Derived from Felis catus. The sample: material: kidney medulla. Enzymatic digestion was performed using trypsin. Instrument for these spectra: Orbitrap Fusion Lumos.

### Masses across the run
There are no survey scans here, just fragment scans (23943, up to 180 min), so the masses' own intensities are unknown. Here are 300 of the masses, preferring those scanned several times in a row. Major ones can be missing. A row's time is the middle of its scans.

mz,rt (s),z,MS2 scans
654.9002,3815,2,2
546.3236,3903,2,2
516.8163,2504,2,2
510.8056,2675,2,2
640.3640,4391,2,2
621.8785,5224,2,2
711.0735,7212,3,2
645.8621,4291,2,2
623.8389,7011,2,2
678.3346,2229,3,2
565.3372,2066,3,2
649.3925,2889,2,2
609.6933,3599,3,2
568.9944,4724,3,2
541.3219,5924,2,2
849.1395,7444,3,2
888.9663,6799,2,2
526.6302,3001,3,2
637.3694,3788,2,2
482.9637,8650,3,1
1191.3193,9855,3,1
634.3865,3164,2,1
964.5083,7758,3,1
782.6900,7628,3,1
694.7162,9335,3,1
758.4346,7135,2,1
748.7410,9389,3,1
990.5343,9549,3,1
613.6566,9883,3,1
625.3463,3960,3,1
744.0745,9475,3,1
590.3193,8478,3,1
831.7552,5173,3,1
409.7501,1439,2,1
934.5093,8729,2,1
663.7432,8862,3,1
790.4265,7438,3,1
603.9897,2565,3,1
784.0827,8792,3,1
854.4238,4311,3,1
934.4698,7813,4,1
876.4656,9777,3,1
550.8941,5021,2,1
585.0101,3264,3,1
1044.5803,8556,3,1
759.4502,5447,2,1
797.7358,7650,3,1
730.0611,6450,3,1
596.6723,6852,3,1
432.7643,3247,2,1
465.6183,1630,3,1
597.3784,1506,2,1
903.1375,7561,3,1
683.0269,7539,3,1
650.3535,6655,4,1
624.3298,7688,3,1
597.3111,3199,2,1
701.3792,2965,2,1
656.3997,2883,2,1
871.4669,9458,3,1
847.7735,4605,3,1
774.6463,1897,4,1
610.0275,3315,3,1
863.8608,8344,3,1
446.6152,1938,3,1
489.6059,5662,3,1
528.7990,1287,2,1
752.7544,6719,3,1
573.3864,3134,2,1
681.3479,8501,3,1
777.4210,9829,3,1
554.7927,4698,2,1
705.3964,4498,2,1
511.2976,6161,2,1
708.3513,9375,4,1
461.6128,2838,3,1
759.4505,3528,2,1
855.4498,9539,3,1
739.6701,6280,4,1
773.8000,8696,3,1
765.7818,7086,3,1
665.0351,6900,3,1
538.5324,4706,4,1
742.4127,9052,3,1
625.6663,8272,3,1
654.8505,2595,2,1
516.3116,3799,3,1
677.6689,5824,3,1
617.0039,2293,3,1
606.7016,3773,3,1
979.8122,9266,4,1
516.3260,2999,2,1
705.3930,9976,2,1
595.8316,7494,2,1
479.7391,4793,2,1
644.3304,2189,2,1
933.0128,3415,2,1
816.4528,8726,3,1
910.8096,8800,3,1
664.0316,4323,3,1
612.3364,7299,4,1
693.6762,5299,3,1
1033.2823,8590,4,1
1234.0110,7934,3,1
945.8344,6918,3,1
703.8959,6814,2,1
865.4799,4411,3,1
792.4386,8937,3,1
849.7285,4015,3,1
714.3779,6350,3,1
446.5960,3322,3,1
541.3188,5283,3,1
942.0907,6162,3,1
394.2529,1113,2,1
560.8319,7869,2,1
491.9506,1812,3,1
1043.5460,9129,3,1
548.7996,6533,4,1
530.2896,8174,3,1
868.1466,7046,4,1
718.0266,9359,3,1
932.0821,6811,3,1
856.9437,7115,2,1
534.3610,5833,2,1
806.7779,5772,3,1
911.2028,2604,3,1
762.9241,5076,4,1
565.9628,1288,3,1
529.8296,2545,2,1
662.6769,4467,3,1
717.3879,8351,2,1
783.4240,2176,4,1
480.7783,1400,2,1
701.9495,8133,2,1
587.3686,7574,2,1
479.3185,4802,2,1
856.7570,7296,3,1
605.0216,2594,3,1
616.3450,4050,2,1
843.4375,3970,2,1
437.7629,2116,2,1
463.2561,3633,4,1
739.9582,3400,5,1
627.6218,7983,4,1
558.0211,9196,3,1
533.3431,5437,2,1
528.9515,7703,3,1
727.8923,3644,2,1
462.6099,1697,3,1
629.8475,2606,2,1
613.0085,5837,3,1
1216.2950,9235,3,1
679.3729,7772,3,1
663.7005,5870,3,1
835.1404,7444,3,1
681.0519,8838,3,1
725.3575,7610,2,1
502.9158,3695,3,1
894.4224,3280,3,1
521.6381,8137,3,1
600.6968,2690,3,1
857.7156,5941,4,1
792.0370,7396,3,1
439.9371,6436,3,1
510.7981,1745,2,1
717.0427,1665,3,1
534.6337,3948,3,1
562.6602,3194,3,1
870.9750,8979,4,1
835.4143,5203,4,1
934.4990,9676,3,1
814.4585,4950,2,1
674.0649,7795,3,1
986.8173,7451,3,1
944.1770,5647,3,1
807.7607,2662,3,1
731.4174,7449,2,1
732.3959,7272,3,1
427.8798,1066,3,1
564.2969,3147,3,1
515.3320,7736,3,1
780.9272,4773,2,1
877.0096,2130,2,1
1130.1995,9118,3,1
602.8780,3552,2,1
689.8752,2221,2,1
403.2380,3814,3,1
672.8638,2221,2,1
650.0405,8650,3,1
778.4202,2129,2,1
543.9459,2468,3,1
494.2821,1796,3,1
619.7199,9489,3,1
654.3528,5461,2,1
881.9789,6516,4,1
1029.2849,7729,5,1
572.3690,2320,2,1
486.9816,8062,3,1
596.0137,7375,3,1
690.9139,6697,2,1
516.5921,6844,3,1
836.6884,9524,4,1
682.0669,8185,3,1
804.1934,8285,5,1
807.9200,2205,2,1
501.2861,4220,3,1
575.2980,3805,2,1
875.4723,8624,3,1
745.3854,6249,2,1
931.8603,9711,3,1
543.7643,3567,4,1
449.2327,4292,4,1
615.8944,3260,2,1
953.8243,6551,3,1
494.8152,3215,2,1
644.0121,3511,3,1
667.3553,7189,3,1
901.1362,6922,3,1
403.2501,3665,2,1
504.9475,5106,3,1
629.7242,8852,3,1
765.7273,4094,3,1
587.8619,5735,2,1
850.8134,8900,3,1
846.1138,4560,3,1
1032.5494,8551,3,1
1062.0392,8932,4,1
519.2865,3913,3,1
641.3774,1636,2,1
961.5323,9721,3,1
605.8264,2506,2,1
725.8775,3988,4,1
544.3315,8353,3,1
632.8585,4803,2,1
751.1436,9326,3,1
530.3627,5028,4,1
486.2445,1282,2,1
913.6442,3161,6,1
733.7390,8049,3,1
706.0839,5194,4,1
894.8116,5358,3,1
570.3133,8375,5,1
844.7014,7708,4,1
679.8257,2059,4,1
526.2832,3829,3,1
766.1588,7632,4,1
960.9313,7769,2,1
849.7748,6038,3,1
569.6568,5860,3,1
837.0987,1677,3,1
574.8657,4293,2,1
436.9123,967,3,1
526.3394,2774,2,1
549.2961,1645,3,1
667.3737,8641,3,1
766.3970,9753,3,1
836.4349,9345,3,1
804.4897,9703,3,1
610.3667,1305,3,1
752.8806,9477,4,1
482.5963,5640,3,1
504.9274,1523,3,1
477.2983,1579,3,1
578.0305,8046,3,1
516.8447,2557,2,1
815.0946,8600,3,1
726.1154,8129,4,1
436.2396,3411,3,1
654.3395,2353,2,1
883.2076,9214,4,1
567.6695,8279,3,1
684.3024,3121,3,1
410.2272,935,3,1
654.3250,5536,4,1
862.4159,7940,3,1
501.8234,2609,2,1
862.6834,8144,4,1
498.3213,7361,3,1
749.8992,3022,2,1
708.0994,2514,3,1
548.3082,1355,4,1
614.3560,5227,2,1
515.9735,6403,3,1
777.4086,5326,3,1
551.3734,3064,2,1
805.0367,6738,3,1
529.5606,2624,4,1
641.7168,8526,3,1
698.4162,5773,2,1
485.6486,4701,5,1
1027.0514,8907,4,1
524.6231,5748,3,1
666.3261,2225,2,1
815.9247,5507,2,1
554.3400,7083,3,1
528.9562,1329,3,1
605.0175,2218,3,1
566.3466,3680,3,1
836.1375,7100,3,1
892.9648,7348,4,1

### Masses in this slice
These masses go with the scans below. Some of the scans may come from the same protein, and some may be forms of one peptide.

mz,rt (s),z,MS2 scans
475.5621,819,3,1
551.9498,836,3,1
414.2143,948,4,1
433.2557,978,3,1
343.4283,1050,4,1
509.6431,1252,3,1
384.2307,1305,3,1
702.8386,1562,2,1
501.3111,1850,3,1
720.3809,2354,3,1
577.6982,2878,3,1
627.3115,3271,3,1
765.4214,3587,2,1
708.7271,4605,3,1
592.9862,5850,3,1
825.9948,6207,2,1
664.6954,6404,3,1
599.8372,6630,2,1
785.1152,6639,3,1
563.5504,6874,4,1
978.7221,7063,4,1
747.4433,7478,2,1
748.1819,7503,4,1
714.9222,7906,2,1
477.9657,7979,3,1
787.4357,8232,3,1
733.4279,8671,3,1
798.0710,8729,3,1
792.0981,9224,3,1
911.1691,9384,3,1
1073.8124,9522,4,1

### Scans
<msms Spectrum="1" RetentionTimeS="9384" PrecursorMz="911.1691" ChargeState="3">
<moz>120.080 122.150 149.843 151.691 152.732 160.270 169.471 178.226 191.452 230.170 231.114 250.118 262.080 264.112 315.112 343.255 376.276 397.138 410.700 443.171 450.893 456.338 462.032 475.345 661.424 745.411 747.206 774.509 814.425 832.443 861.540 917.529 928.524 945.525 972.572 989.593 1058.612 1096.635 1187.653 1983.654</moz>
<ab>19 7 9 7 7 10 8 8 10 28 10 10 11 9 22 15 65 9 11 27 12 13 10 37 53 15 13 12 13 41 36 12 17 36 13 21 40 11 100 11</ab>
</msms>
Call: [TMT6plex]-LLC[Carbamidomethyl]ESLLEPGC[Carbamidomethyl]QLQSLWVK[TMT6plex] [0.99]
What each peak is:
| m/z | ion |
|---|---|
| 230.170 | whole tag |
| 315.112 | internal PGC[Carbamidomethyl] |
| 343.255 | b1 |
| 376.276 | y1 |
| 443.171 | internal PGC[Carbamidomethyl]Q |
| 456.338 | b2 |
| 475.345 | y2 |
| 661.424 | y3 |
| 745.411 | b4 |
| 774.509 | y4 |
| 814.425 | b5-H2O |
| 832.443 | b5 |
| 861.540 | y5 |
| 917.529 | a6 |
| 945.525 | b6 |
| 972.572 | y6-NH3 |
| 989.593 | y6 |
| 1058.612 | b7 |
| 1187.653 | b8 |

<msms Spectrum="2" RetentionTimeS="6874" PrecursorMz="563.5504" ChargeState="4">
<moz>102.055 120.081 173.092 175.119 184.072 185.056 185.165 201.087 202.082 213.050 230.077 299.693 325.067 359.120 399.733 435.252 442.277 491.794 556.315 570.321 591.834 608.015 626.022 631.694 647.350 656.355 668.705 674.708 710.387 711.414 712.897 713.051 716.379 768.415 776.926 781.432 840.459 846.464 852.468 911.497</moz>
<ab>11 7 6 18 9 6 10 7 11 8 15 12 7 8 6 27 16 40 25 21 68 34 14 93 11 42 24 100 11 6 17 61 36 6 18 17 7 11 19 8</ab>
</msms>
Call: NDEALRQLEAELAAERPGLR [0.99]
What each peak is:
| m/z | ion |
|---|---|
| 102.055 | Imm-E |
| 173.092 | internal EA-CO |
| 175.119 | y1 |
| 201.087 | internal EA |
| 202.082 | a2 |
| 213.050 | b2-NH3 |
| 230.077 | b2 |
| 299.693 | y5^2+ |
| 359.120 | b3 |
| 399.733 | y7^2+ |
| 435.252 | y8^2+ |
| 442.277 | y4 |
| 491.794 | y9^2+ |
| 556.315 | y10^2+ |
| 570.321 | y15^3+ |
| 591.834 | y11^2+ |
| 608.015 | y16^3+ |
| 631.694 | y17^3+ |
| 647.350 | y12-H2O^2+ |
| 656.355 | y12^2+ |
| 674.708 | y18^3+ |
| 712.897 | y13^2+ |
| 713.051 | y19^3+ |
| 768.415 | y14-NH3^2+ |
| 776.926 | y14^2+ |
| 781.432 | y7-NH3 |
| 846.464 | y15-NH3^2+ |
| 852.468 | y8-NH3 |

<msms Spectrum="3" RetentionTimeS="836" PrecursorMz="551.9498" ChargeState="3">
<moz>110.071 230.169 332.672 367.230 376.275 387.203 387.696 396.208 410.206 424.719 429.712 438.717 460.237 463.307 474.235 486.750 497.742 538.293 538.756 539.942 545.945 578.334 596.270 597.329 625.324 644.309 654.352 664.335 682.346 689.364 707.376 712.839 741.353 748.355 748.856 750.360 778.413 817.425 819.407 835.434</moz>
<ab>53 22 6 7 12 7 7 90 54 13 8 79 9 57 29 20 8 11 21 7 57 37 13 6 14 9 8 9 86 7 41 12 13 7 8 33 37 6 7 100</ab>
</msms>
Call: [TMT6plex]-HGNSGHGAEDSK[TMT6plex] [0.99]
What each peak is:
| m/z | ion |
|---|---|
| 110.071 | Imm-H |
| 230.169 | whole tag |
| 332.672 | b5-H2O^2+ |
| 367.230 | b1 |
| 376.275 | y1 |
| 410.206 | b6^2+ |
| 429.712 | b7-H2O^2+ |
| 438.717 | b7^2+ |
| 463.307 | y2 |
| 474.235 | b8^2+ |
| 486.750 | y7^2+ |
| 538.293 | b3 |
| 538.756 | b9^2+ |
| 545.945 | p-H2O^3+ |
| 578.334 | y3 |
| 596.270 | b10^2+ |
| 597.329 | a4 |
| 625.324 | b4 |
| 644.309 | y11^2+ |
| 654.352 | a5 |
| 664.335 | b5-H2O |
| 682.346 | b5 |
| 689.364 | y4-H2O |
| 707.376 | y4 |
| 778.413 | y5 |
| 817.425 | y6-H2O |
| 819.407 | b6 |
| 835.434 | y6 |

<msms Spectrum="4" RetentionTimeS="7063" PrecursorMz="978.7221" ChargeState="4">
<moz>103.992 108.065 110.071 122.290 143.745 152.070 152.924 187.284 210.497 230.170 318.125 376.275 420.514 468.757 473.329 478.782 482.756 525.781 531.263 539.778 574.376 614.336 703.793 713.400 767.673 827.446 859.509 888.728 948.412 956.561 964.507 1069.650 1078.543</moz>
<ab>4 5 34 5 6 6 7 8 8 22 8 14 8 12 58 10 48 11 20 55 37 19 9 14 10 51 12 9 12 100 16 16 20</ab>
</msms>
Call: [TMT6plex]-SPAEVNHNPC[Carbamidomethyl]LENNGGC[Carbamidomethyl]THFC[Carbamidomethyl]FALPGLDTPK[TMT6plex] [0.90]
What each peak is:
| m/z | ion |
|---|---|
| 110.071 | Imm-H |
| 230.170 | whole tag |
| 376.275 | y1 |
| 473.329 | y2 |
| 478.782 | y7^2+ |
| 482.756 | b7^2+ |
| 531.263 | b8-NH3^2+ |
| 539.778 | b8^2+ |
| 574.376 | y3 |
| 614.336 | b4 |
| 713.400 | b5 |
| 827.446 | b6 |
| 859.509 | y6 |
| 948.412 | b23^3+ |
| 956.561 | y7 |
| 964.507 | b7 |
| 1069.650 | y8 |
| 1078.543 | b8 |

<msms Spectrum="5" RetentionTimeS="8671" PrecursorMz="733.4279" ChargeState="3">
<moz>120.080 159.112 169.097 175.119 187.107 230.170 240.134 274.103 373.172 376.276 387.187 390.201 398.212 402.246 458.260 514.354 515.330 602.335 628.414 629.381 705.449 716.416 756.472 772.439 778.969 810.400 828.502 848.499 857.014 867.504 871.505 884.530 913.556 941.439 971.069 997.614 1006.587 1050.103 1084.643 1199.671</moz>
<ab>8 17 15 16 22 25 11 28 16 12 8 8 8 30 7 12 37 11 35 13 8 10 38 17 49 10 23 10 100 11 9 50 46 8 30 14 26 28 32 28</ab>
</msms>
Call: VSADLGVK[TMT6plex]DSLQQLLGAVR [0.99]
What each peak is:
| m/z | ion |
|---|---|
| 159.112 | a2 |
| 169.097 | b2-H2O |
| 175.119 | y1 |
| 187.107 | b2 |
| 230.170 | whole tag |
| 240.134 | b3-H2O |
| 274.103 | internal SAD |
| 373.172 | b4 |
| 387.187 | internal SADL |
| 402.246 | y4 |
| 514.354 | internal GVK[TMT6plex] |
| 515.330 | y5 |
| 628.414 | y6 |
| 629.381 | internal GVK[TMT6plex]D |
| 756.472 | y7 |
| 778.969 | y12^2+ |
| 828.502 | y13^2+ |
| 848.499 | y14-NH3^2+ |
| 857.014 | y14^2+ |
| 867.504 | y8-NH3 |
| 884.530 | y8 |
| 913.556 | y15^2+ |
| 971.069 | y16^2+ |
| 997.614 | y9 |
| 1006.587 | y17^2+ |
| 1050.103 | y18^2+ |
| 1084.643 | y10 |
| 1199.671 | y11 |

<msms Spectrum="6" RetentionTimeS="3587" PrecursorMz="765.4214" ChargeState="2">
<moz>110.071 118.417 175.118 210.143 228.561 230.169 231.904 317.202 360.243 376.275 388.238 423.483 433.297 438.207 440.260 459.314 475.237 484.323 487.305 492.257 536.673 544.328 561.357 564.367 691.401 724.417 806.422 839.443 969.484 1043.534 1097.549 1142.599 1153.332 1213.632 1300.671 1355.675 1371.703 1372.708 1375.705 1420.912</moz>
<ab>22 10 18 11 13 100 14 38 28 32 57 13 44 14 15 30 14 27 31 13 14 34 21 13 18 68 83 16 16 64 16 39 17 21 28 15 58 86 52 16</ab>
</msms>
Call: [TMT6plex]-SAVGFDYQGK[TMT6plex] [0.99]
What each peak is:
| m/z | ion |
|---|---|
| 230.169 | whole tag |
| 317.202 | b1 |
| 360.243 | a2 |
| 376.275 | y1 |
| 388.238 | b2 |
| 433.297 | y2 |
| 459.314 | a3 |
| 487.305 | b3 |
| 544.328 | b4 |
| 561.357 | y3 |
| 691.401 | b5 |
| 724.417 | y4 |
| 806.422 | b6 |
| 839.443 | y5 |
| 969.484 | b7 |
| 1043.534 | y7 |
| 1097.549 | b8 |
| 1142.599 | y8 |
| 1213.632 | y9 |

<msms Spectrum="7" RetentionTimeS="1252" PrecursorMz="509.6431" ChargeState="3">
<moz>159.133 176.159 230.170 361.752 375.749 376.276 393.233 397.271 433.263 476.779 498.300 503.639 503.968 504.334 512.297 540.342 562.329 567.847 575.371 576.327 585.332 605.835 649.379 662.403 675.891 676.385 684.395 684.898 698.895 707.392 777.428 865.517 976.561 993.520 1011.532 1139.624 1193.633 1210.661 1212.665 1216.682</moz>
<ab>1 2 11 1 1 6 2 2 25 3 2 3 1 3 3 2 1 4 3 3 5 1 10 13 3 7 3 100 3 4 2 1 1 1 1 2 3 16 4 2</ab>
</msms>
Call: [TMT6plex]-YK[TMT6plex]DSAQK[TMT6plex] [0.99]
What each peak is:
| m/z | ion |
|---|---|
| 230.170 | whole tag |
| 375.749 | b2^2+ |
| 376.276 | y1 |
| 393.233 | b1 |
| 433.263 | b3^2+ |
| 476.779 | b4^2+ |
| 503.639 | p-H2O^3+ |
| 503.968 | p-NH3^3+ |
| 504.334 | y2 |
| 512.297 | b5^2+ |
| 567.847 | y6^2+ |
| 575.371 | y3 |
| 576.327 | b6^2+ |
| 662.403 | y4 |
| 777.428 | y5 |
| 865.517 | b3 |

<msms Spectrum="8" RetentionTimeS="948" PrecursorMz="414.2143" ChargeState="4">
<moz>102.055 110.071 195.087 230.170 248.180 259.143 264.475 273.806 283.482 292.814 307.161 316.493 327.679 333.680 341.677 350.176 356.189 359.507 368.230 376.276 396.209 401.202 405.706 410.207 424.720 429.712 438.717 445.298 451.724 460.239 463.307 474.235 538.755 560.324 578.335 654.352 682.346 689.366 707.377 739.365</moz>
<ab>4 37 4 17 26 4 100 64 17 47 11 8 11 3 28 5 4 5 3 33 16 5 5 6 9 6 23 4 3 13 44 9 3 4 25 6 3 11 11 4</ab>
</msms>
Same neutral mass as scan 3, in a different charge state, but 2 min later. Shared peaks include that scan's b6^2+, b7^2+, b8^2+, b9^2+, y1, y2, y3 and y4.
Call: [TMT6plex]-HGNSGHGAEDSK[TMT6plex] [0.99]
What each peak is:
| m/z | ion |
|---|---|
| 102.055 | Imm-E |
| 110.071 | Imm-H |
| 195.087 | internal GH |
| 230.170 | whole tag |
| 273.806 | b6^3+ |
| 292.814 | b7^3+ |
| 316.493 | b8^3+ |
| 341.677 | b5^2+ |
| 359.507 | b9^3+ |
| 376.276 | y1 |
| 401.202 | b6-H2O^2+ |
| 410.207 | b6^2+ |
| 429.712 | b7-H2O^2+ |
| 438.717 | b7^2+ |
| 445.298 | y2-H2O |
| 463.307 | y2 |
| 474.235 | b8^2+ |
| 538.755 | b9^2+ |
| 560.324 | y3-H2O |
| 578.335 | y3 |
| 654.352 | a5 |
| 682.346 | b5 |
| 689.366 | y4-H2O |
| 707.377 | y4 |

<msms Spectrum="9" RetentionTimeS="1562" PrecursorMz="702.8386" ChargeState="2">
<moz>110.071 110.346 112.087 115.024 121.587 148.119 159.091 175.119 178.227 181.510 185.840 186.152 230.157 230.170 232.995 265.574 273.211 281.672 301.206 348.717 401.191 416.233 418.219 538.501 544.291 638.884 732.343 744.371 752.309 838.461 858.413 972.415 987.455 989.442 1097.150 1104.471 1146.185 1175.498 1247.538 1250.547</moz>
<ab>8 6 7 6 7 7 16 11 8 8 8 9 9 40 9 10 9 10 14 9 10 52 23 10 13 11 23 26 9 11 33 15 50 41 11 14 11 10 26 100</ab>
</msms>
Call: [TMT6plex]-ADQEANEWGR [0.99]
What each peak is:
| m/z | ion |
|---|---|
| 112.087 | Imm-R-NH3 |
| 159.091 | Imm-W |
| 175.119 | y1 |
| 230.170 | whole tag |
| 273.211 | a1 |
| 301.206 | b1 |
| 401.191 | y3-NH3 |
| 416.233 | b2 |
| 418.219 | y3 |
| 544.291 | b3 |
| 732.343 | y6 |
| 744.371 | b5 |
| 858.413 | b6 |
| 972.415 | y8-NH3 |
| 987.455 | b7 |
| 989.442 | y8 |
| 1104.471 | y9 |

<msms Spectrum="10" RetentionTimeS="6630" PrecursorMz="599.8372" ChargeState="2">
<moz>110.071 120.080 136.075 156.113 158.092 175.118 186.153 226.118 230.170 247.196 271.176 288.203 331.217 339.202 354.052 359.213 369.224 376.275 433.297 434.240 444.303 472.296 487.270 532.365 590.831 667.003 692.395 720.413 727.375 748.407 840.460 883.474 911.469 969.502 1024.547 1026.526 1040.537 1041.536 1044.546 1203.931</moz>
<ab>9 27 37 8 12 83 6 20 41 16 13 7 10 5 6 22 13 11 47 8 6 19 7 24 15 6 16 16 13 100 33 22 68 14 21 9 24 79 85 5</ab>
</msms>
Call: [TMT6plex]-ELEFYLR [0.90]
What each peak is:
| m/z | ion |
|---|---|
| 120.080 | Imm-F |
| 136.075 | Imm-Y |
| 158.092 | y1-NH3 |
| 175.118 | y1 |
| 230.170 | whole tag |
| 271.176 | y2-NH3 |
| 288.203 | y2 |
| 331.217 | a1 |
| 359.213 | b1 |
| 434.240 | y3-NH3 |
| 444.303 | a2 |
| 472.296 | b2 |
| 590.831 | p-H2O^2+ |
| 720.413 | a4 |
| 727.375 | y5 |
| 748.407 | b4 |
| 840.460 | y6 |
| 883.474 | a5 |
| 911.469 | b5 |
| 1024.547 | b6 |

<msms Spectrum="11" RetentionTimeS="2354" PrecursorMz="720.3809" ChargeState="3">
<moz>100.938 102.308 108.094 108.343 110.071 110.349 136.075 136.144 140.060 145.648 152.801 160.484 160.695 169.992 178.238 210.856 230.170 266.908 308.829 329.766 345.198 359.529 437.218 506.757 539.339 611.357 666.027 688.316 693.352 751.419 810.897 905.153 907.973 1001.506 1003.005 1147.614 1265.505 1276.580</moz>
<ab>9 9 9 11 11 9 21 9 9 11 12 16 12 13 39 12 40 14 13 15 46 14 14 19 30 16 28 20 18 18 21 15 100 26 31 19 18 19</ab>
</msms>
Call: [TMT6plex]-DPNHYRPEGLPDK[TMT6plex]Y [0.90]
What each peak is:
| m/z | ion |
|---|---|
| 110.071 | Imm-H |
| 136.075 | Imm-Y |
| 230.170 | whole tag |
| 345.198 | b1 |
| 506.757 | b6^2+ |
| 539.339 | y2 |
| 693.352 | b4 |
| 751.419 | y4 |
| 810.897 | b12^2+ |
| 907.973 | y13^2+ |
| 1147.614 | y8 |

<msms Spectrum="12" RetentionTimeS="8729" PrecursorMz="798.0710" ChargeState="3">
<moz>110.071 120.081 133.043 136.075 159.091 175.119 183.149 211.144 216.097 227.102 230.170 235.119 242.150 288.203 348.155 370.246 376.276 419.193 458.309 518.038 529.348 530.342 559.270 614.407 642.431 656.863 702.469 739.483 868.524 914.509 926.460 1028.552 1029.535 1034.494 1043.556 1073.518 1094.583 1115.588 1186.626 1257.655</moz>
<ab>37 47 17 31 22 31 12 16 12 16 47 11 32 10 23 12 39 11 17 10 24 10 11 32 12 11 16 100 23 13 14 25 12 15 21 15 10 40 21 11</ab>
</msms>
Call: LQLEYC[Carbamidomethyl]NLTAASC[Carbamidomethyl]EPLAAVLR [0.99]
What each peak is:
| m/z | ion |
|---|---|
| 133.043 | Imm-C(cam) |
| 136.075 | Imm-Y |
| 175.119 | y1 |
| 183.149 | internal PL-CO |
| 211.144 | internal PL |
| 227.102 | internal EP |
| 242.150 | b2 |
| 288.203 | y2 |
| 370.246 | y7^2+ |
| 458.309 | y4 |
| 529.348 | y5 |
| 642.431 | y6 |
| 739.483 | y7 |
| 868.524 | y8 |
| 1028.552 | y9 |
| 1034.494 | b8 |
| 1115.588 | y10 |
| 1186.626 | y11 |
| 1257.655 | y12 |

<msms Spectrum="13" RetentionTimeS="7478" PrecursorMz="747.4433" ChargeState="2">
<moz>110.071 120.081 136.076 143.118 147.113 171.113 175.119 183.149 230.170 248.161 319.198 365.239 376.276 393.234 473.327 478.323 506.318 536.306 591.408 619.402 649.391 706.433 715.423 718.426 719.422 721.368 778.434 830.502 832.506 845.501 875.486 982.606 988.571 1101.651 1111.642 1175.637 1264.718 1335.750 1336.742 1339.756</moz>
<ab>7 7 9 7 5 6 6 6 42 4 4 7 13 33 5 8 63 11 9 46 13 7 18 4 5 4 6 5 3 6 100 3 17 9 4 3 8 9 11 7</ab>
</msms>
Call: [TMT6plex]-YLIPELC[Carbamidomethyl]K[TMT6plex] [0.99]
What each peak is:
| m/z | ion |
|---|---|
| 136.076 | Imm-Y |
| 230.170 | whole tag |
| 365.239 | a1 |
| 376.276 | y1 |
| 393.234 | b1 |
| 478.323 | a2 |
| 506.318 | b2 |
| 536.306 | y2 |
| 591.408 | a3 |
| 619.402 | b3 |
| 649.391 | y3 |
| 778.434 | y4 |
| 845.501 | b5 |
| 875.486 | y5 |
| 988.571 | y6 |
| 1101.651 | y7 |

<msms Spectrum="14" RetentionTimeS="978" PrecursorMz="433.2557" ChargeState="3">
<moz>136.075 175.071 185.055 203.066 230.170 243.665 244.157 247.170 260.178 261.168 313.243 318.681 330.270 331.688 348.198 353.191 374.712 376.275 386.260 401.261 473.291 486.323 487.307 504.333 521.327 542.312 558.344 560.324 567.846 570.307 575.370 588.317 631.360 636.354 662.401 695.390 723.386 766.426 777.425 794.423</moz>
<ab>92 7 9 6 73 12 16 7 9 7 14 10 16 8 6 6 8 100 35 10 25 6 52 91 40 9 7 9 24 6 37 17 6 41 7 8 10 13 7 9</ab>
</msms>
Relative to scan 7, this peptide measures about 229.16 Da lighter. Shared peaks include scan 7's y1, y2, y3, y4, y5 and y6^2+. Shifted by that mass, divided by the ion's charge: that scan's b2^2+ to 261.168, b3 to 636.354, b3^2+ to 318.681.
Call: YK[TMT6plex]DSAQK[TMT6plex] [0.99]
What each peak is:
| m/z | ion |
|---|---|
| 136.075 | Imm-Y |
| 175.071 | internal DS-CO |
| 185.055 | internal DS-H2O |
| 203.066 | internal DS |
| 230.170 | whole tag |
| 244.157 | y2-NH3^2+ |
| 261.168 | b2^2+ |
| 318.681 | b3^2+ |
| 353.191 | b4-H2O^2+ |
| 376.275 | y1 |
| 473.291 | internal K[TMT6plex]D |
| 486.323 | y2-H2O |
| 487.307 | y2-NH3 |
| 504.333 | y2 |
| 521.327 | b2 |
| 542.312 | internal K[TMT6plex]DS-H2O |
| 558.344 | y3-NH3 |
| 560.324 | internal K[TMT6plex]DS |
| 567.846 | y6^2+ |
| 575.370 | y3 |
| 631.360 | internal K[TMT6plex]DSA |
| 636.354 | b3 |
| 662.401 | y4 |
| 695.390 | a4 |
| 723.386 | b4 |
| 766.426 | a5 |
| 777.425 | y5 |
| 794.423 | b5 |

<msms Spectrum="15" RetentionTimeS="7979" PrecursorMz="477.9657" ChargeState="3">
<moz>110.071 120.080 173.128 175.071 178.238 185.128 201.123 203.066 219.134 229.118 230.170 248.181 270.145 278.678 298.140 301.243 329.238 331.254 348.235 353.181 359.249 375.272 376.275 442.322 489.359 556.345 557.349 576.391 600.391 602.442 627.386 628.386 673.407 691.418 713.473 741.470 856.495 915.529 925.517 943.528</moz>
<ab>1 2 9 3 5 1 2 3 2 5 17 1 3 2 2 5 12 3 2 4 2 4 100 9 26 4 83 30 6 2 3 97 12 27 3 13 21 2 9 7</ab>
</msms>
Call: [TMT6plex]-VLDALDSIK[TMT6plex] [0.99]
What each peak is:
| m/z | ion |
|---|---|
| 173.128 | internal SI-CO |
| 175.071 | internal DS-CO |
| 185.128 | internal AL |
| 201.123 | internal SI |
| 203.066 | internal DS |
| 229.118 | internal LD |
| 230.170 | whole tag |
| 301.243 | a1 |
| 329.238 | b1 |
| 359.249 | y1-NH3 |
| 376.275 | y1 |
| 442.322 | b2 |
| 489.359 | y2 |
| 557.349 | b3 |
| 576.391 | y3 |
| 600.391 | a4 |
| 628.386 | b4 |
| 673.407 | y4-H2O |
| 691.418 | y4 |
| 713.473 | a5 |
| 741.470 | b5 |
| 856.495 | b6 |
| 915.529 | a7 |
| 925.517 | b7-H2O |
| 943.528 | b7 |

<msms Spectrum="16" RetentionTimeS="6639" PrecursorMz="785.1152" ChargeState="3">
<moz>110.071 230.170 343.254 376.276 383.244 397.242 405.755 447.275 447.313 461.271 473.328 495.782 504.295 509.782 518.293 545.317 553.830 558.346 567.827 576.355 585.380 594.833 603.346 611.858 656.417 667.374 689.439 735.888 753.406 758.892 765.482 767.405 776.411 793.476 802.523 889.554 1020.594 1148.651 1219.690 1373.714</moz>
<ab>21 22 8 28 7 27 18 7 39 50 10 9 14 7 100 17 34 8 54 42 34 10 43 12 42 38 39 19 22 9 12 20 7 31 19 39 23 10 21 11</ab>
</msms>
Call: [TMT6plex]-ILEAHQNVAQMSLIEAK[TMT6plex] [0.99]
What each peak is:
| m/z | ion |
|---|---|
| 110.071 | Imm-H |
| 230.170 | whole tag |
| 343.254 | b1 |
| 376.276 | y1 |
| 397.242 | b5^2+ |
| 447.313 | y2 |
| 461.271 | b6^2+ |
| 509.782 | b7-NH3^2+ |
| 518.293 | b7^2+ |
| 558.346 | y3-H2O |
| 567.827 | b8^2+ |
| 576.355 | y3 |
| 585.380 | b3 |
| 594.833 | b9-NH3^2+ |
| 603.346 | b9^2+ |
| 656.417 | b4 |
| 667.374 | b10^2+ |
| 689.439 | y4 |
| 765.482 | a5 |
| 767.405 | b12-H2O^2+ |
| 776.411 | b12^2+ |
| 793.476 | b5 |
| 802.523 | y5 |
| 889.554 | y6 |
| 1020.594 | y7 |
| 1148.651 | y8 |
| 1219.690 | y9 |

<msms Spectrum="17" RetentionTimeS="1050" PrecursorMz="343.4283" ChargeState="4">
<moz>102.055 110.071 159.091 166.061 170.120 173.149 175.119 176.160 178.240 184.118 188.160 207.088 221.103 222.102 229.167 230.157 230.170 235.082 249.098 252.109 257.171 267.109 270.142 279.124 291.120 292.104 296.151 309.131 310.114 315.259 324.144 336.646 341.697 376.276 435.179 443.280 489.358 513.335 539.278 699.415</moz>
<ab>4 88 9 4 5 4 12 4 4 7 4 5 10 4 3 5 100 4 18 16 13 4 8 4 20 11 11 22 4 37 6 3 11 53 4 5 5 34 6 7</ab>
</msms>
Call: HNGPEHWHK[TMT6plex] [0.99]
What each peak is:
| m/z | ion |
|---|---|
| 102.055 | Imm-E |
| 110.071 | Imm-H |
| 159.091 | Imm-W |
| 230.170 | whole tag |
| 235.082 | b2-NH3 |
| 249.098 | internal EH-H2O |
| 252.109 | b2 |
| 257.171 | y2^2+ |
| 267.109 | internal EH |
| 291.120 | b3-H2O |
| 292.104 | b3-NH3 |
| 296.151 | internal HW-CO |
| 309.131 | b3 |
| 324.144 | internal HW |
| 336.646 | b6^2+ |
| 341.697 | y3-NH3^2+ |
| 376.276 | y1 |
| 513.335 | y2 |
| 699.415 | y3 |

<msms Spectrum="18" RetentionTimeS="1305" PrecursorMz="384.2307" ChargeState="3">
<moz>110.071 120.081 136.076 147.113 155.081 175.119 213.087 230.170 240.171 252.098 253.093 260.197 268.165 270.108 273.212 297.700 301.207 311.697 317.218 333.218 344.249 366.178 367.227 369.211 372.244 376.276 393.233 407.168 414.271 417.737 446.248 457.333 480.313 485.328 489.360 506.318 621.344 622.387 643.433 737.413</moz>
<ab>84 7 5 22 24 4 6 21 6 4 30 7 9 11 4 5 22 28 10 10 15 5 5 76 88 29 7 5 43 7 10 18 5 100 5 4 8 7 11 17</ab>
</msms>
Call: AAIHDPGLK[TMT6plex] [0.60]
What each peak is:
| m/z | ion |
|---|---|
| 110.071 | Imm-H |
| 230.170 | whole tag |
| 376.276 | y1 |
| 489.360 | y2 |
| 643.433 | y4 |

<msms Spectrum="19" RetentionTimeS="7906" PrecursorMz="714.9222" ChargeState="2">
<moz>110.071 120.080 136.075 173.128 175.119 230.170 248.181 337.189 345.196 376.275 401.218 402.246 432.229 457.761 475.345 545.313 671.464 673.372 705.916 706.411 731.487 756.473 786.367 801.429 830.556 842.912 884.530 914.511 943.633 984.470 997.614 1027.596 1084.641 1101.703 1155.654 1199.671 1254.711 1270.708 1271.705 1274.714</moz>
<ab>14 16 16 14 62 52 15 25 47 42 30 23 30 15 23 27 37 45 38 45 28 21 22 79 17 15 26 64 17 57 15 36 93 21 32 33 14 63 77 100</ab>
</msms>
Relative to scan 5, the neutral mass is about 769.43 Da lighter. Recurring here: scan 5's y1, y4, y7, y8 and y9.
Call: [TMT6plex]-DSLQQLLGAVR [0.99]
What each peak is:
| m/z | ion |
|---|---|
| 175.119 | y1 |
| 230.170 | whole tag |
| 345.196 | b1 |
| 402.246 | y4 |
| 432.229 | b2 |
| 545.313 | b3 |
| 673.372 | b4 |
| 705.916 | p-H2O^2+ |
| 706.411 | p-NH3^2+ |
| 756.473 | y7 |
| 801.429 | b5 |
| 884.530 | y8 |
| 914.511 | b6 |
| 997.614 | y9 |
| 1027.596 | b7 |
| 1155.654 | b9 |

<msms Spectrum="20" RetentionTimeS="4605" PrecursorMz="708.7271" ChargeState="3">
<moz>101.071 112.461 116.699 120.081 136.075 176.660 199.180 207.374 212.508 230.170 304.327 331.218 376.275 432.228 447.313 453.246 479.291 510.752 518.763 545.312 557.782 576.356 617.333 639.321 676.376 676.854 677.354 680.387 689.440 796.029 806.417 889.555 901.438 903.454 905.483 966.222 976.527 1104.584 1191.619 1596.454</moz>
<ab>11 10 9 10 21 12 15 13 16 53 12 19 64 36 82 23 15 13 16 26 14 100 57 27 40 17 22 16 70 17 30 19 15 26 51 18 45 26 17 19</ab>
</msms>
Against scan 16, the neutral mass is about 229.16 Da lighter. Recurring here: scan 16's y1, y2, y3, y4 and y6. Shifted by that mass, divided by the ion's charge: that scan's b8^2+ to 453.246.
Call: ILEAHQNVAQMSLIEAK[TMT6plex] [0.99]
What each peak is:
| m/z | ion |
|---|---|
| 101.071 | Imm-Q |
| 199.180 | a2 |
| 230.170 | whole tag |
| 376.275 | y1 |
| 447.313 | y2 |
| 453.246 | b8^2+ |
| 576.356 | y3 |
| 689.440 | y4 |
| 806.417 | b7 |
| 889.555 | y6 |
| 905.483 | b8 |
| 976.527 | b9 |
| 1104.584 | b10 |

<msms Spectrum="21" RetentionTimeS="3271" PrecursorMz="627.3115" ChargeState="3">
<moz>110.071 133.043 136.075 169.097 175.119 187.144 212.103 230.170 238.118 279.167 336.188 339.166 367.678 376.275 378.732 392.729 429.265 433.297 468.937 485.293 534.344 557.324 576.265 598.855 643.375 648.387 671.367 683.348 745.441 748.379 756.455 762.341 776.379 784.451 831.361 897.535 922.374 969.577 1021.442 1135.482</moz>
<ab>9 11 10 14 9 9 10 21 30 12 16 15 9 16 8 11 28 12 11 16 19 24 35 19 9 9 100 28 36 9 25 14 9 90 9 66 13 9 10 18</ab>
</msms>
Call: [TMT6plex]-GEC[Carbamidomethyl]WC[Carbamidomethyl]VNPNTGK[TMT6plex] [0.99]
What each peak is:
| m/z | ion |
|---|---|
| 133.043 | Imm-C(cam) |
| 230.170 | whole tag |
| 376.275 | y1 |
| 433.297 | y2 |
| 534.344 | y3 |
| 576.265 | b3 |
| 648.387 | y4 |
| 745.441 | y5 |
| 762.341 | b4 |
| 922.374 | b5 |
| 1021.442 | b6 |
| 1135.482 | b7 |

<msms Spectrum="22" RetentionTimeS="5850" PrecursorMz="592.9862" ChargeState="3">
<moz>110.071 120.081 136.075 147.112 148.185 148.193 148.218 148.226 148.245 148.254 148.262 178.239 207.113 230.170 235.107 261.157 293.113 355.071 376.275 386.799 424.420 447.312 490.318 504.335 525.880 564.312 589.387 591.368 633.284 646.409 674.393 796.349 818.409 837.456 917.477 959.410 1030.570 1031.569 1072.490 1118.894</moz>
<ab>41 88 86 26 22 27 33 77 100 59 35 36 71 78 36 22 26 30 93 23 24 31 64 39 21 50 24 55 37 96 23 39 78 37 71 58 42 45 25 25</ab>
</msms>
Call: [TMT6plex]-C[Carbamidomethyl]NEYYLLSGAK[TMT6plex] via the M+1 peak [0.99]
What each peak is:
| m/z | ion |
|---|---|
| 136.075 | Imm-Y |
| 230.170 | whole tag |
| 376.275 | y1 |
| 447.312 | y2 |
| 504.335 | y3 |
| 591.368 | y4 |
| 633.284 | b3 |
| 796.349 | b4 |
| 959.410 | b5 |
| 1072.490 | b6 |

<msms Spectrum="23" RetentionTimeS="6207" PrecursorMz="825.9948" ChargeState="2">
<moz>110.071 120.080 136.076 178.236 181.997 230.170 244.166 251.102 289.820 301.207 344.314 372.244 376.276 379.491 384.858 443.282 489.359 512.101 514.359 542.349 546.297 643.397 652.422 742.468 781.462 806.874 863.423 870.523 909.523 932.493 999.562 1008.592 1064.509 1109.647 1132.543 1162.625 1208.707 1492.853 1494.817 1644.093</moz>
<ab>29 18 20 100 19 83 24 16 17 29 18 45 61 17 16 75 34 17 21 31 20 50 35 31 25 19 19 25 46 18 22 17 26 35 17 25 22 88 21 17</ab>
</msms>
Call: [TMT6plex]-AAAVTVQEYLK[TMT6plex] [0.99]
What each peak is:
| m/z | ion |
|---|---|
| 136.076 | Imm-Y |
| 230.170 | whole tag |
| 301.207 | b1 |
| 372.244 | b2 |
| 376.276 | y1 |
| 443.282 | b3 |
| 489.359 | y2 |
| 542.349 | b4 |
| 643.397 | b5 |
| 652.422 | y3 |
| 742.468 | b6 |
| 781.462 | y4 |
| 870.523 | b7 |
| 909.523 | y5 |
| 999.562 | b8 |
| 1008.592 | y6 |
| 1109.647 | y7 |
| 1162.625 | b9 |
| 1208.707 | y8 |

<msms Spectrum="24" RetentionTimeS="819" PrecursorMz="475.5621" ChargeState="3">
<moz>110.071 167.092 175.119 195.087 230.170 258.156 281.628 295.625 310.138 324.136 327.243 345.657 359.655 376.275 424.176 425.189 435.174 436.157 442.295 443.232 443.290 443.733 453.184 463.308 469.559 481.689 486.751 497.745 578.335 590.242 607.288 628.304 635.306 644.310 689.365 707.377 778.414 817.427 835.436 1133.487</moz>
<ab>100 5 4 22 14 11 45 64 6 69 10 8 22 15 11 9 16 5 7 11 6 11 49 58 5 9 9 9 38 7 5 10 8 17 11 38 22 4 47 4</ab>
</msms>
Compared with scan 3, the neutral mass is about 229.16 Da lighter. The peaks in common include scan 3's y1, y2, y3, y4, y5, y6, y7^2+ and y11^2+. Shifted by that mass, divided by the ion's charge: that scan's b5 to 453.184, b6 to 590.242, b6^2+ to 295.625, b7^2+ to 324.136, b8^2+ to 359.655.
Call: HGNSGHGAEDSK[TMT6plex] [0.99]
What each peak is:
| m/z | ion |
|---|---|
| 110.071 | Imm-H |
| 167.092 | a2 |
| 195.087 | b2 |
| 230.170 | whole tag |
| 295.625 | b6^2+ |
| 324.136 | b7^2+ |
| 359.655 | b8^2+ |
| 376.275 | y1 |
| 424.176 | b9^2+ |
| 425.189 | a5 |
| 435.174 | b5-H2O |
| 436.157 | b5-NH3 |
| 453.184 | b5 |
| 463.308 | y2 |
| 469.559 | p-H2O^3+ |
| 481.689 | b10^2+ |
| 486.751 | y7^2+ |
| 578.335 | y3 |
| 590.242 | b6 |
| 607.288 | y10-NH3^2+ |
| 635.306 | y11-H2O^2+ |
| 644.310 | y11^2+ |
| 689.365 | y4-H2O |
| 707.377 | y4 |
| 778.414 | y5 |
| 817.427 | y6-H2O |
| 835.436 | y6 |

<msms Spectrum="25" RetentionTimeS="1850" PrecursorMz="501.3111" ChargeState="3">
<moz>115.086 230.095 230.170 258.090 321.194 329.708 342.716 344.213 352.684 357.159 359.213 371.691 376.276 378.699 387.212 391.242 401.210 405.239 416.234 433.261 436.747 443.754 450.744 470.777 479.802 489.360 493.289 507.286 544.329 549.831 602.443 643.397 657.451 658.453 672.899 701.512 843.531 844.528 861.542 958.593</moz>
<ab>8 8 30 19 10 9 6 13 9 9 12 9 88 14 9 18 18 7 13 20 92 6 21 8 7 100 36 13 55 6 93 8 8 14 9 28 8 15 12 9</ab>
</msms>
Call: EGK[TMT6plex]PC[Carbamidomethyl]VLIK[TMT6plex] [0.99]
What each peak is:
| m/z | ion |
|---|---|
| 230.095 | internal PC[Carbamidomethyl]-CO |
| 230.170 | whole tag |
| 258.090 | internal PC[Carbamidomethyl] |
| 321.194 | b4^2+ |
| 357.159 | internal PC[Carbamidomethyl]V |
| 376.276 | y1 |
| 401.210 | b5^2+ |
| 450.744 | b6^2+ |
| 479.802 | y6^2+ |
| 489.360 | y2 |
| 507.286 | b7^2+ |
| 544.329 | b3 |
| 602.443 | y3 |
| 701.512 | y4 |
| 861.542 | y5 |
| 958.593 | y6 |

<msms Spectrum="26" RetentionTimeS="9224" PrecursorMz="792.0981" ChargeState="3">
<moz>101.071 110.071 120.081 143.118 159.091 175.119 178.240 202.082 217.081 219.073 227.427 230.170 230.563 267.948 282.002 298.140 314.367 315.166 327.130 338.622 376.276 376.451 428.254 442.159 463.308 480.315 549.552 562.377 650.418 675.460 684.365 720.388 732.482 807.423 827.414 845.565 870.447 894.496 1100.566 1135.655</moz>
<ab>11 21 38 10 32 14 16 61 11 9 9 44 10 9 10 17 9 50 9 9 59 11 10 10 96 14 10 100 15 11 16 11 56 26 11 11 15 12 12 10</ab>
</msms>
Call: SNLIQQWLSEQSDLGIVSK[TMT6plex] [0.99]
What each peak is:
| m/z | ion |
|---|---|
| 101.071 | Imm-Q |
| 159.091 | Imm-W |
| 202.082 | b2 |
| 217.081 | internal SE |
| 230.170 | whole tag |
| 298.140 | b3-NH3 |
| 315.166 | b3 |
| 376.276 | y1 |
| 428.254 | b4 |
| 463.308 | y2 |
| 562.377 | y3 |
| 675.460 | y4 |
| 684.365 | b6 |
| 732.482 | y5 |
| 845.565 | y6 |
| 870.447 | b7 |

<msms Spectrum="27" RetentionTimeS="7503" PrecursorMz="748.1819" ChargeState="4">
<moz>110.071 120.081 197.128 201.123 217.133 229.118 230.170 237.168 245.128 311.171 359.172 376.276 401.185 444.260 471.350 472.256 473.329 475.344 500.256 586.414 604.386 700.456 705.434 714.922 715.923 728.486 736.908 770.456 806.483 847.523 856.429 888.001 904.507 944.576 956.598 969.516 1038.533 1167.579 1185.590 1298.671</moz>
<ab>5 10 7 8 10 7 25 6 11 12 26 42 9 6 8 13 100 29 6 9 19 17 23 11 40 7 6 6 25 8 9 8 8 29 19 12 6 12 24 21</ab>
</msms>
Call: unknown

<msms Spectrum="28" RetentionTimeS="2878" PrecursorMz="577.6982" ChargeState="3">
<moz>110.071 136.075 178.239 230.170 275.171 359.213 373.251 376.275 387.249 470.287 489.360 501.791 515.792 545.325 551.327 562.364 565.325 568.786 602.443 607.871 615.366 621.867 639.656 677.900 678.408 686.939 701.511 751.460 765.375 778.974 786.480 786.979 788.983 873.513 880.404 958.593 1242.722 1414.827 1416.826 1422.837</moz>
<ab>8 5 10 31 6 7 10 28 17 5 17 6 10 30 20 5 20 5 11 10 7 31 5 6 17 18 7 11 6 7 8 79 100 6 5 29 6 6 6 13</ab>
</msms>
Against scan 25, this peptide measures about 229.16 Da heavier. The peaks in common include scan 25's y1, y2, y3, y4 and y6. Shifted by that mass, divided by the ion's charge: that scan's b5^2+ to 515.792, b6^2+ to 565.325, b7^2+ to 621.867.
Call: [TMT6plex]-EGK[TMT6plex]PC[Carbamidomethyl]VLIK[TMT6plex] [0.99]
What each peak is:
| m/z | ion |
|---|---|
| 230.170 | whole tag |
| 359.213 | b1 |
| 376.275 | y1 |
| 387.249 | b3^2+ |
| 489.360 | y2 |
| 515.792 | b5^2+ |
| 565.325 | b6^2+ |
| 602.443 | y3 |
| 621.867 | b7^2+ |
| 678.408 | b8^2+ |
| 686.939 | y8^2+ |
| 701.511 | y4 |
| 958.593 | y6 |
| 1242.722 | b7 |

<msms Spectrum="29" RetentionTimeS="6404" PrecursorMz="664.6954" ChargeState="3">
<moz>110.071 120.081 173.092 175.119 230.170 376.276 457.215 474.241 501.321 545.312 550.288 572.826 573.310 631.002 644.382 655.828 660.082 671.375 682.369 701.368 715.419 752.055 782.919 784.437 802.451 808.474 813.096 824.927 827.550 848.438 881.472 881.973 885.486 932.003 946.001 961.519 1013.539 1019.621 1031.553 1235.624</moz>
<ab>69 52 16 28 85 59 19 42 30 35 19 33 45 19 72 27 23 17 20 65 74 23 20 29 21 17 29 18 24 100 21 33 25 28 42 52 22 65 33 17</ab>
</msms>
Call: [TMT6plex]-VESVASTQLFQVQGNR [0.99]
What each peak is:
| m/z | ion |
|---|---|
| 120.081 | Imm-F |
| 175.119 | y1 |
| 230.170 | whole tag |
| 457.215 | y4-NH3 |
| 474.241 | y4 |
| 545.312 | b3 |
| 573.310 | y5 |
| 644.382 | b4 |
| 701.368 | y6 |
| 715.419 | b5 |
| 784.437 | b6-H2O |
| 802.451 | b6 |
| 848.438 | y7 |
| 885.486 | b7-H2O |
| 961.519 | y8 |
| 1013.539 | b8-H2O |
| 1031.553 | b8 |

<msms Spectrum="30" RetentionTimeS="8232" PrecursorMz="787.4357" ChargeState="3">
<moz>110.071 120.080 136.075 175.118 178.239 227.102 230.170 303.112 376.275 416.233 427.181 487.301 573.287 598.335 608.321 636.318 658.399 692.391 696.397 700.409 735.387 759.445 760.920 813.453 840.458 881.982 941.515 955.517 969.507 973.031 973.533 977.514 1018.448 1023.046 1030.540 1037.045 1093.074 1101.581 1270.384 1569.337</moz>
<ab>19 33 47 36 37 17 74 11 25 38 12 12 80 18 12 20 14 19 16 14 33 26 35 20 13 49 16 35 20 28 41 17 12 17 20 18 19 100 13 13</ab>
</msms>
Call: [TMT6plex]-ADGYVLEGK[TMT6plex]ELEFYLR [0.99]
What each peak is:
| m/z | ion |
|---|---|
| 120.080 | Imm-F |
| 136.075 | Imm-Y |
| 175.118 | y1 |
| 230.170 | whole tag |
| 416.233 | b2 |
| 598.335 | y4 |
| 608.321 | a4 |
| 636.318 | b4 |
| 692.391 | y9^2+ |
| 696.397 | b9^2+ |
| 735.387 | b5 |
| 760.920 | b10^2+ |
| 813.453 | y11^2+ |
| 840.458 | y6 |
| 881.982 | b12^2+ |
| 955.517 | b13^2+ |
| 969.507 | y7 |
| 973.031 | y14^2+ |
| 973.533 | y14^2+ isotope |
| 977.514 | b7 |
| 1030.540 | y15^2+ |
| 1037.045 | b14^2+ |

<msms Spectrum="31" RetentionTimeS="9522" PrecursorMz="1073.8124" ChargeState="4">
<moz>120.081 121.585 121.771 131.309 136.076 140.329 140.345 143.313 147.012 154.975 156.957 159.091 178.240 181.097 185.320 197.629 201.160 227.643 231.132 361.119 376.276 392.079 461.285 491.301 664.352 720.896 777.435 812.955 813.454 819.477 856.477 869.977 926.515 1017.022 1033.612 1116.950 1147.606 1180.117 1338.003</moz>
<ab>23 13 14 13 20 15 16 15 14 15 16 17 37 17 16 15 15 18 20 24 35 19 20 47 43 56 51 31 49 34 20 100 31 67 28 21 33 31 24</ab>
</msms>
Call: unknown

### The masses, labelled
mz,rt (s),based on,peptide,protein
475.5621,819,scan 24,HGNSGHGAEDSK[TMT6plex],SAA
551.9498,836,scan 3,[TMT6plex]-HGNSGHGAEDSK[TMT6plex],SAA
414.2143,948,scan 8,[TMT6plex]-HGNSGHGAEDSK[TMT6plex],SAA
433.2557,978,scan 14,YK[TMT6plex]DSAQK[TMT6plex],ATP1B1
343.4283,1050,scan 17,HNGPEHWHK[TMT6plex],CA2
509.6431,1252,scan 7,[TMT6plex]-YK[TMT6plex]DSAQK[TMT6plex],ATP1B1
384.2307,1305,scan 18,AAIHDPGLK[TMT6plex] (uncertain),"CA2, if the peptide is right"
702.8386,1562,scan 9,[TMT6plex]-ADQEANEWGR,SAA
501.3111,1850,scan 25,EGK[TMT6plex]PC[Carbamidomethyl]VLIK[TMT6plex],ATP1B1
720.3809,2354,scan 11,[TMT6plex]-DPNHYRPEGLPDK[TMT6plex]Y,SAA
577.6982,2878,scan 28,[TMT6plex]-EGK[TMT6plex]PC[Carbamidomethyl]VLIK[TMT6plex],ATP1B1
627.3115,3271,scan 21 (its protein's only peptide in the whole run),[TMT6plex]-GEC[Carbamidomethyl]WC[Carbamidomethyl]VNPNTGK[TMT6plex],FRZB (rests on one peptide)
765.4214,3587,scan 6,[TMT6plex]-SAVGFDYQGK[TMT6plex],CTTN
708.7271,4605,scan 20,ILEAHQNVAQMSLIEAK[TMT6plex],FERMT2
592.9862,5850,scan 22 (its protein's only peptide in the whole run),[TMT6plex]-C[Carbamidomethyl]NEYYLLSGAK[TMT6plex] via the M+1 peak,F13B (rests on one peptide)
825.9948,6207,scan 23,[TMT6plex]-AAAVTVQEYLK[TMT6plex],VIL1
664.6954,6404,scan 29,[TMT6plex]-VESVASTQLFQVQGNR,VIL1
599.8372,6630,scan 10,[TMT6plex]-ELEFYLR,RPS8
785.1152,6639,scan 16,[TMT6plex]-ILEAHQNVAQMSLIEAK[TMT6plex],FERMT2
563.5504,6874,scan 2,NDEALRQLEAELAAERPGLR,SPR
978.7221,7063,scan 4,[TMT6plex]-SPAEVNHNPC[Carbamidomethyl]LENNGGC[Carbamidomethyl]THFC[Carbamidomethyl]FALPGLDTPK[TMT6plex],LRP2
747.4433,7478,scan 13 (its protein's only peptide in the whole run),[TMT6plex]-YLIPELC[Carbamidomethyl]K[TMT6plex],APIP (rests on one peptide)
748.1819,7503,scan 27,not assigned,-
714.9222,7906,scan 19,[TMT6plex]-DSLQQLLGAVR,SPR
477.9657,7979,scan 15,[TMT6plex]-VLDALDSIK[TMT6plex],CA2
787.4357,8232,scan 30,[TMT6plex]-ADGYVLEGK[TMT6plex]ELEFYLR,RPS8
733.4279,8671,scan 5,VSADLGVK[TMT6plex]DSLQQLLGAVR,SPR
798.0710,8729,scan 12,LQLEYC[Carbamidomethyl]NLTAASC[Carbamidomethyl]EPLAAVLR,RNH1
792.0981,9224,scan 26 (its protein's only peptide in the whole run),SNLIQQWLSEQSDLGIVSK[TMT6plex],CD109 (rests on one peptide)
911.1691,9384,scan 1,[TMT6plex]-LLC[Carbamidomethyl]ESLLEPGC[Carbamidomethyl]QLQSLWVK[TMT6plex],RNH1
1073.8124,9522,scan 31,not assigned,-

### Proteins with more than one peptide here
- Scans 1 and 12: 2 peptides of Ribonuclease inhibitor (RNH1, A0ABI7W5Q9). These scans cover residues 185-205 and 341-359 of its 499 residues.
- Scans 2, 5 and 19: 3 peptides of Sepiapterin reductase (SPR, A0ABI7XKL8). These scans cover residues 49-68 and 72-90 of its 267 residues.
- Scans 3, 8, 9, 11 and 24: 3 peptides of Serum amyloid A protein (SAA, Q1T772). These scans cover residues 91-112 and 116-129 of its 129 residues.
- Scans 7, 14, 25 and 28: 2 peptides of Sodium/potassium-transporting ATPase subunit beta (ATP1B1, A0ABI7W9M3). These scans cover residues 112-118 and 171-179 of its 303 residues.
- Scans 10 and 30: 2 peptides of 40S ribosomal protein S8 (RPS8, A0ABI7ZRW0). These scans cover residues 185-200 of its 208 residues.
- Scans 15 and 17: 2 peptides of Carbonic anhydrase (CA2, A0ABI7XXV4). These scans cover residues 10-18 and 159-167 of its 260 residues. Scan 18 may belong here too.
- Scans 23 and 29: 2 peptides of Villin-1 (VIL1, A0ABI7YPH3). These scans cover residues 509-524 and 673-683 of its 827 residues.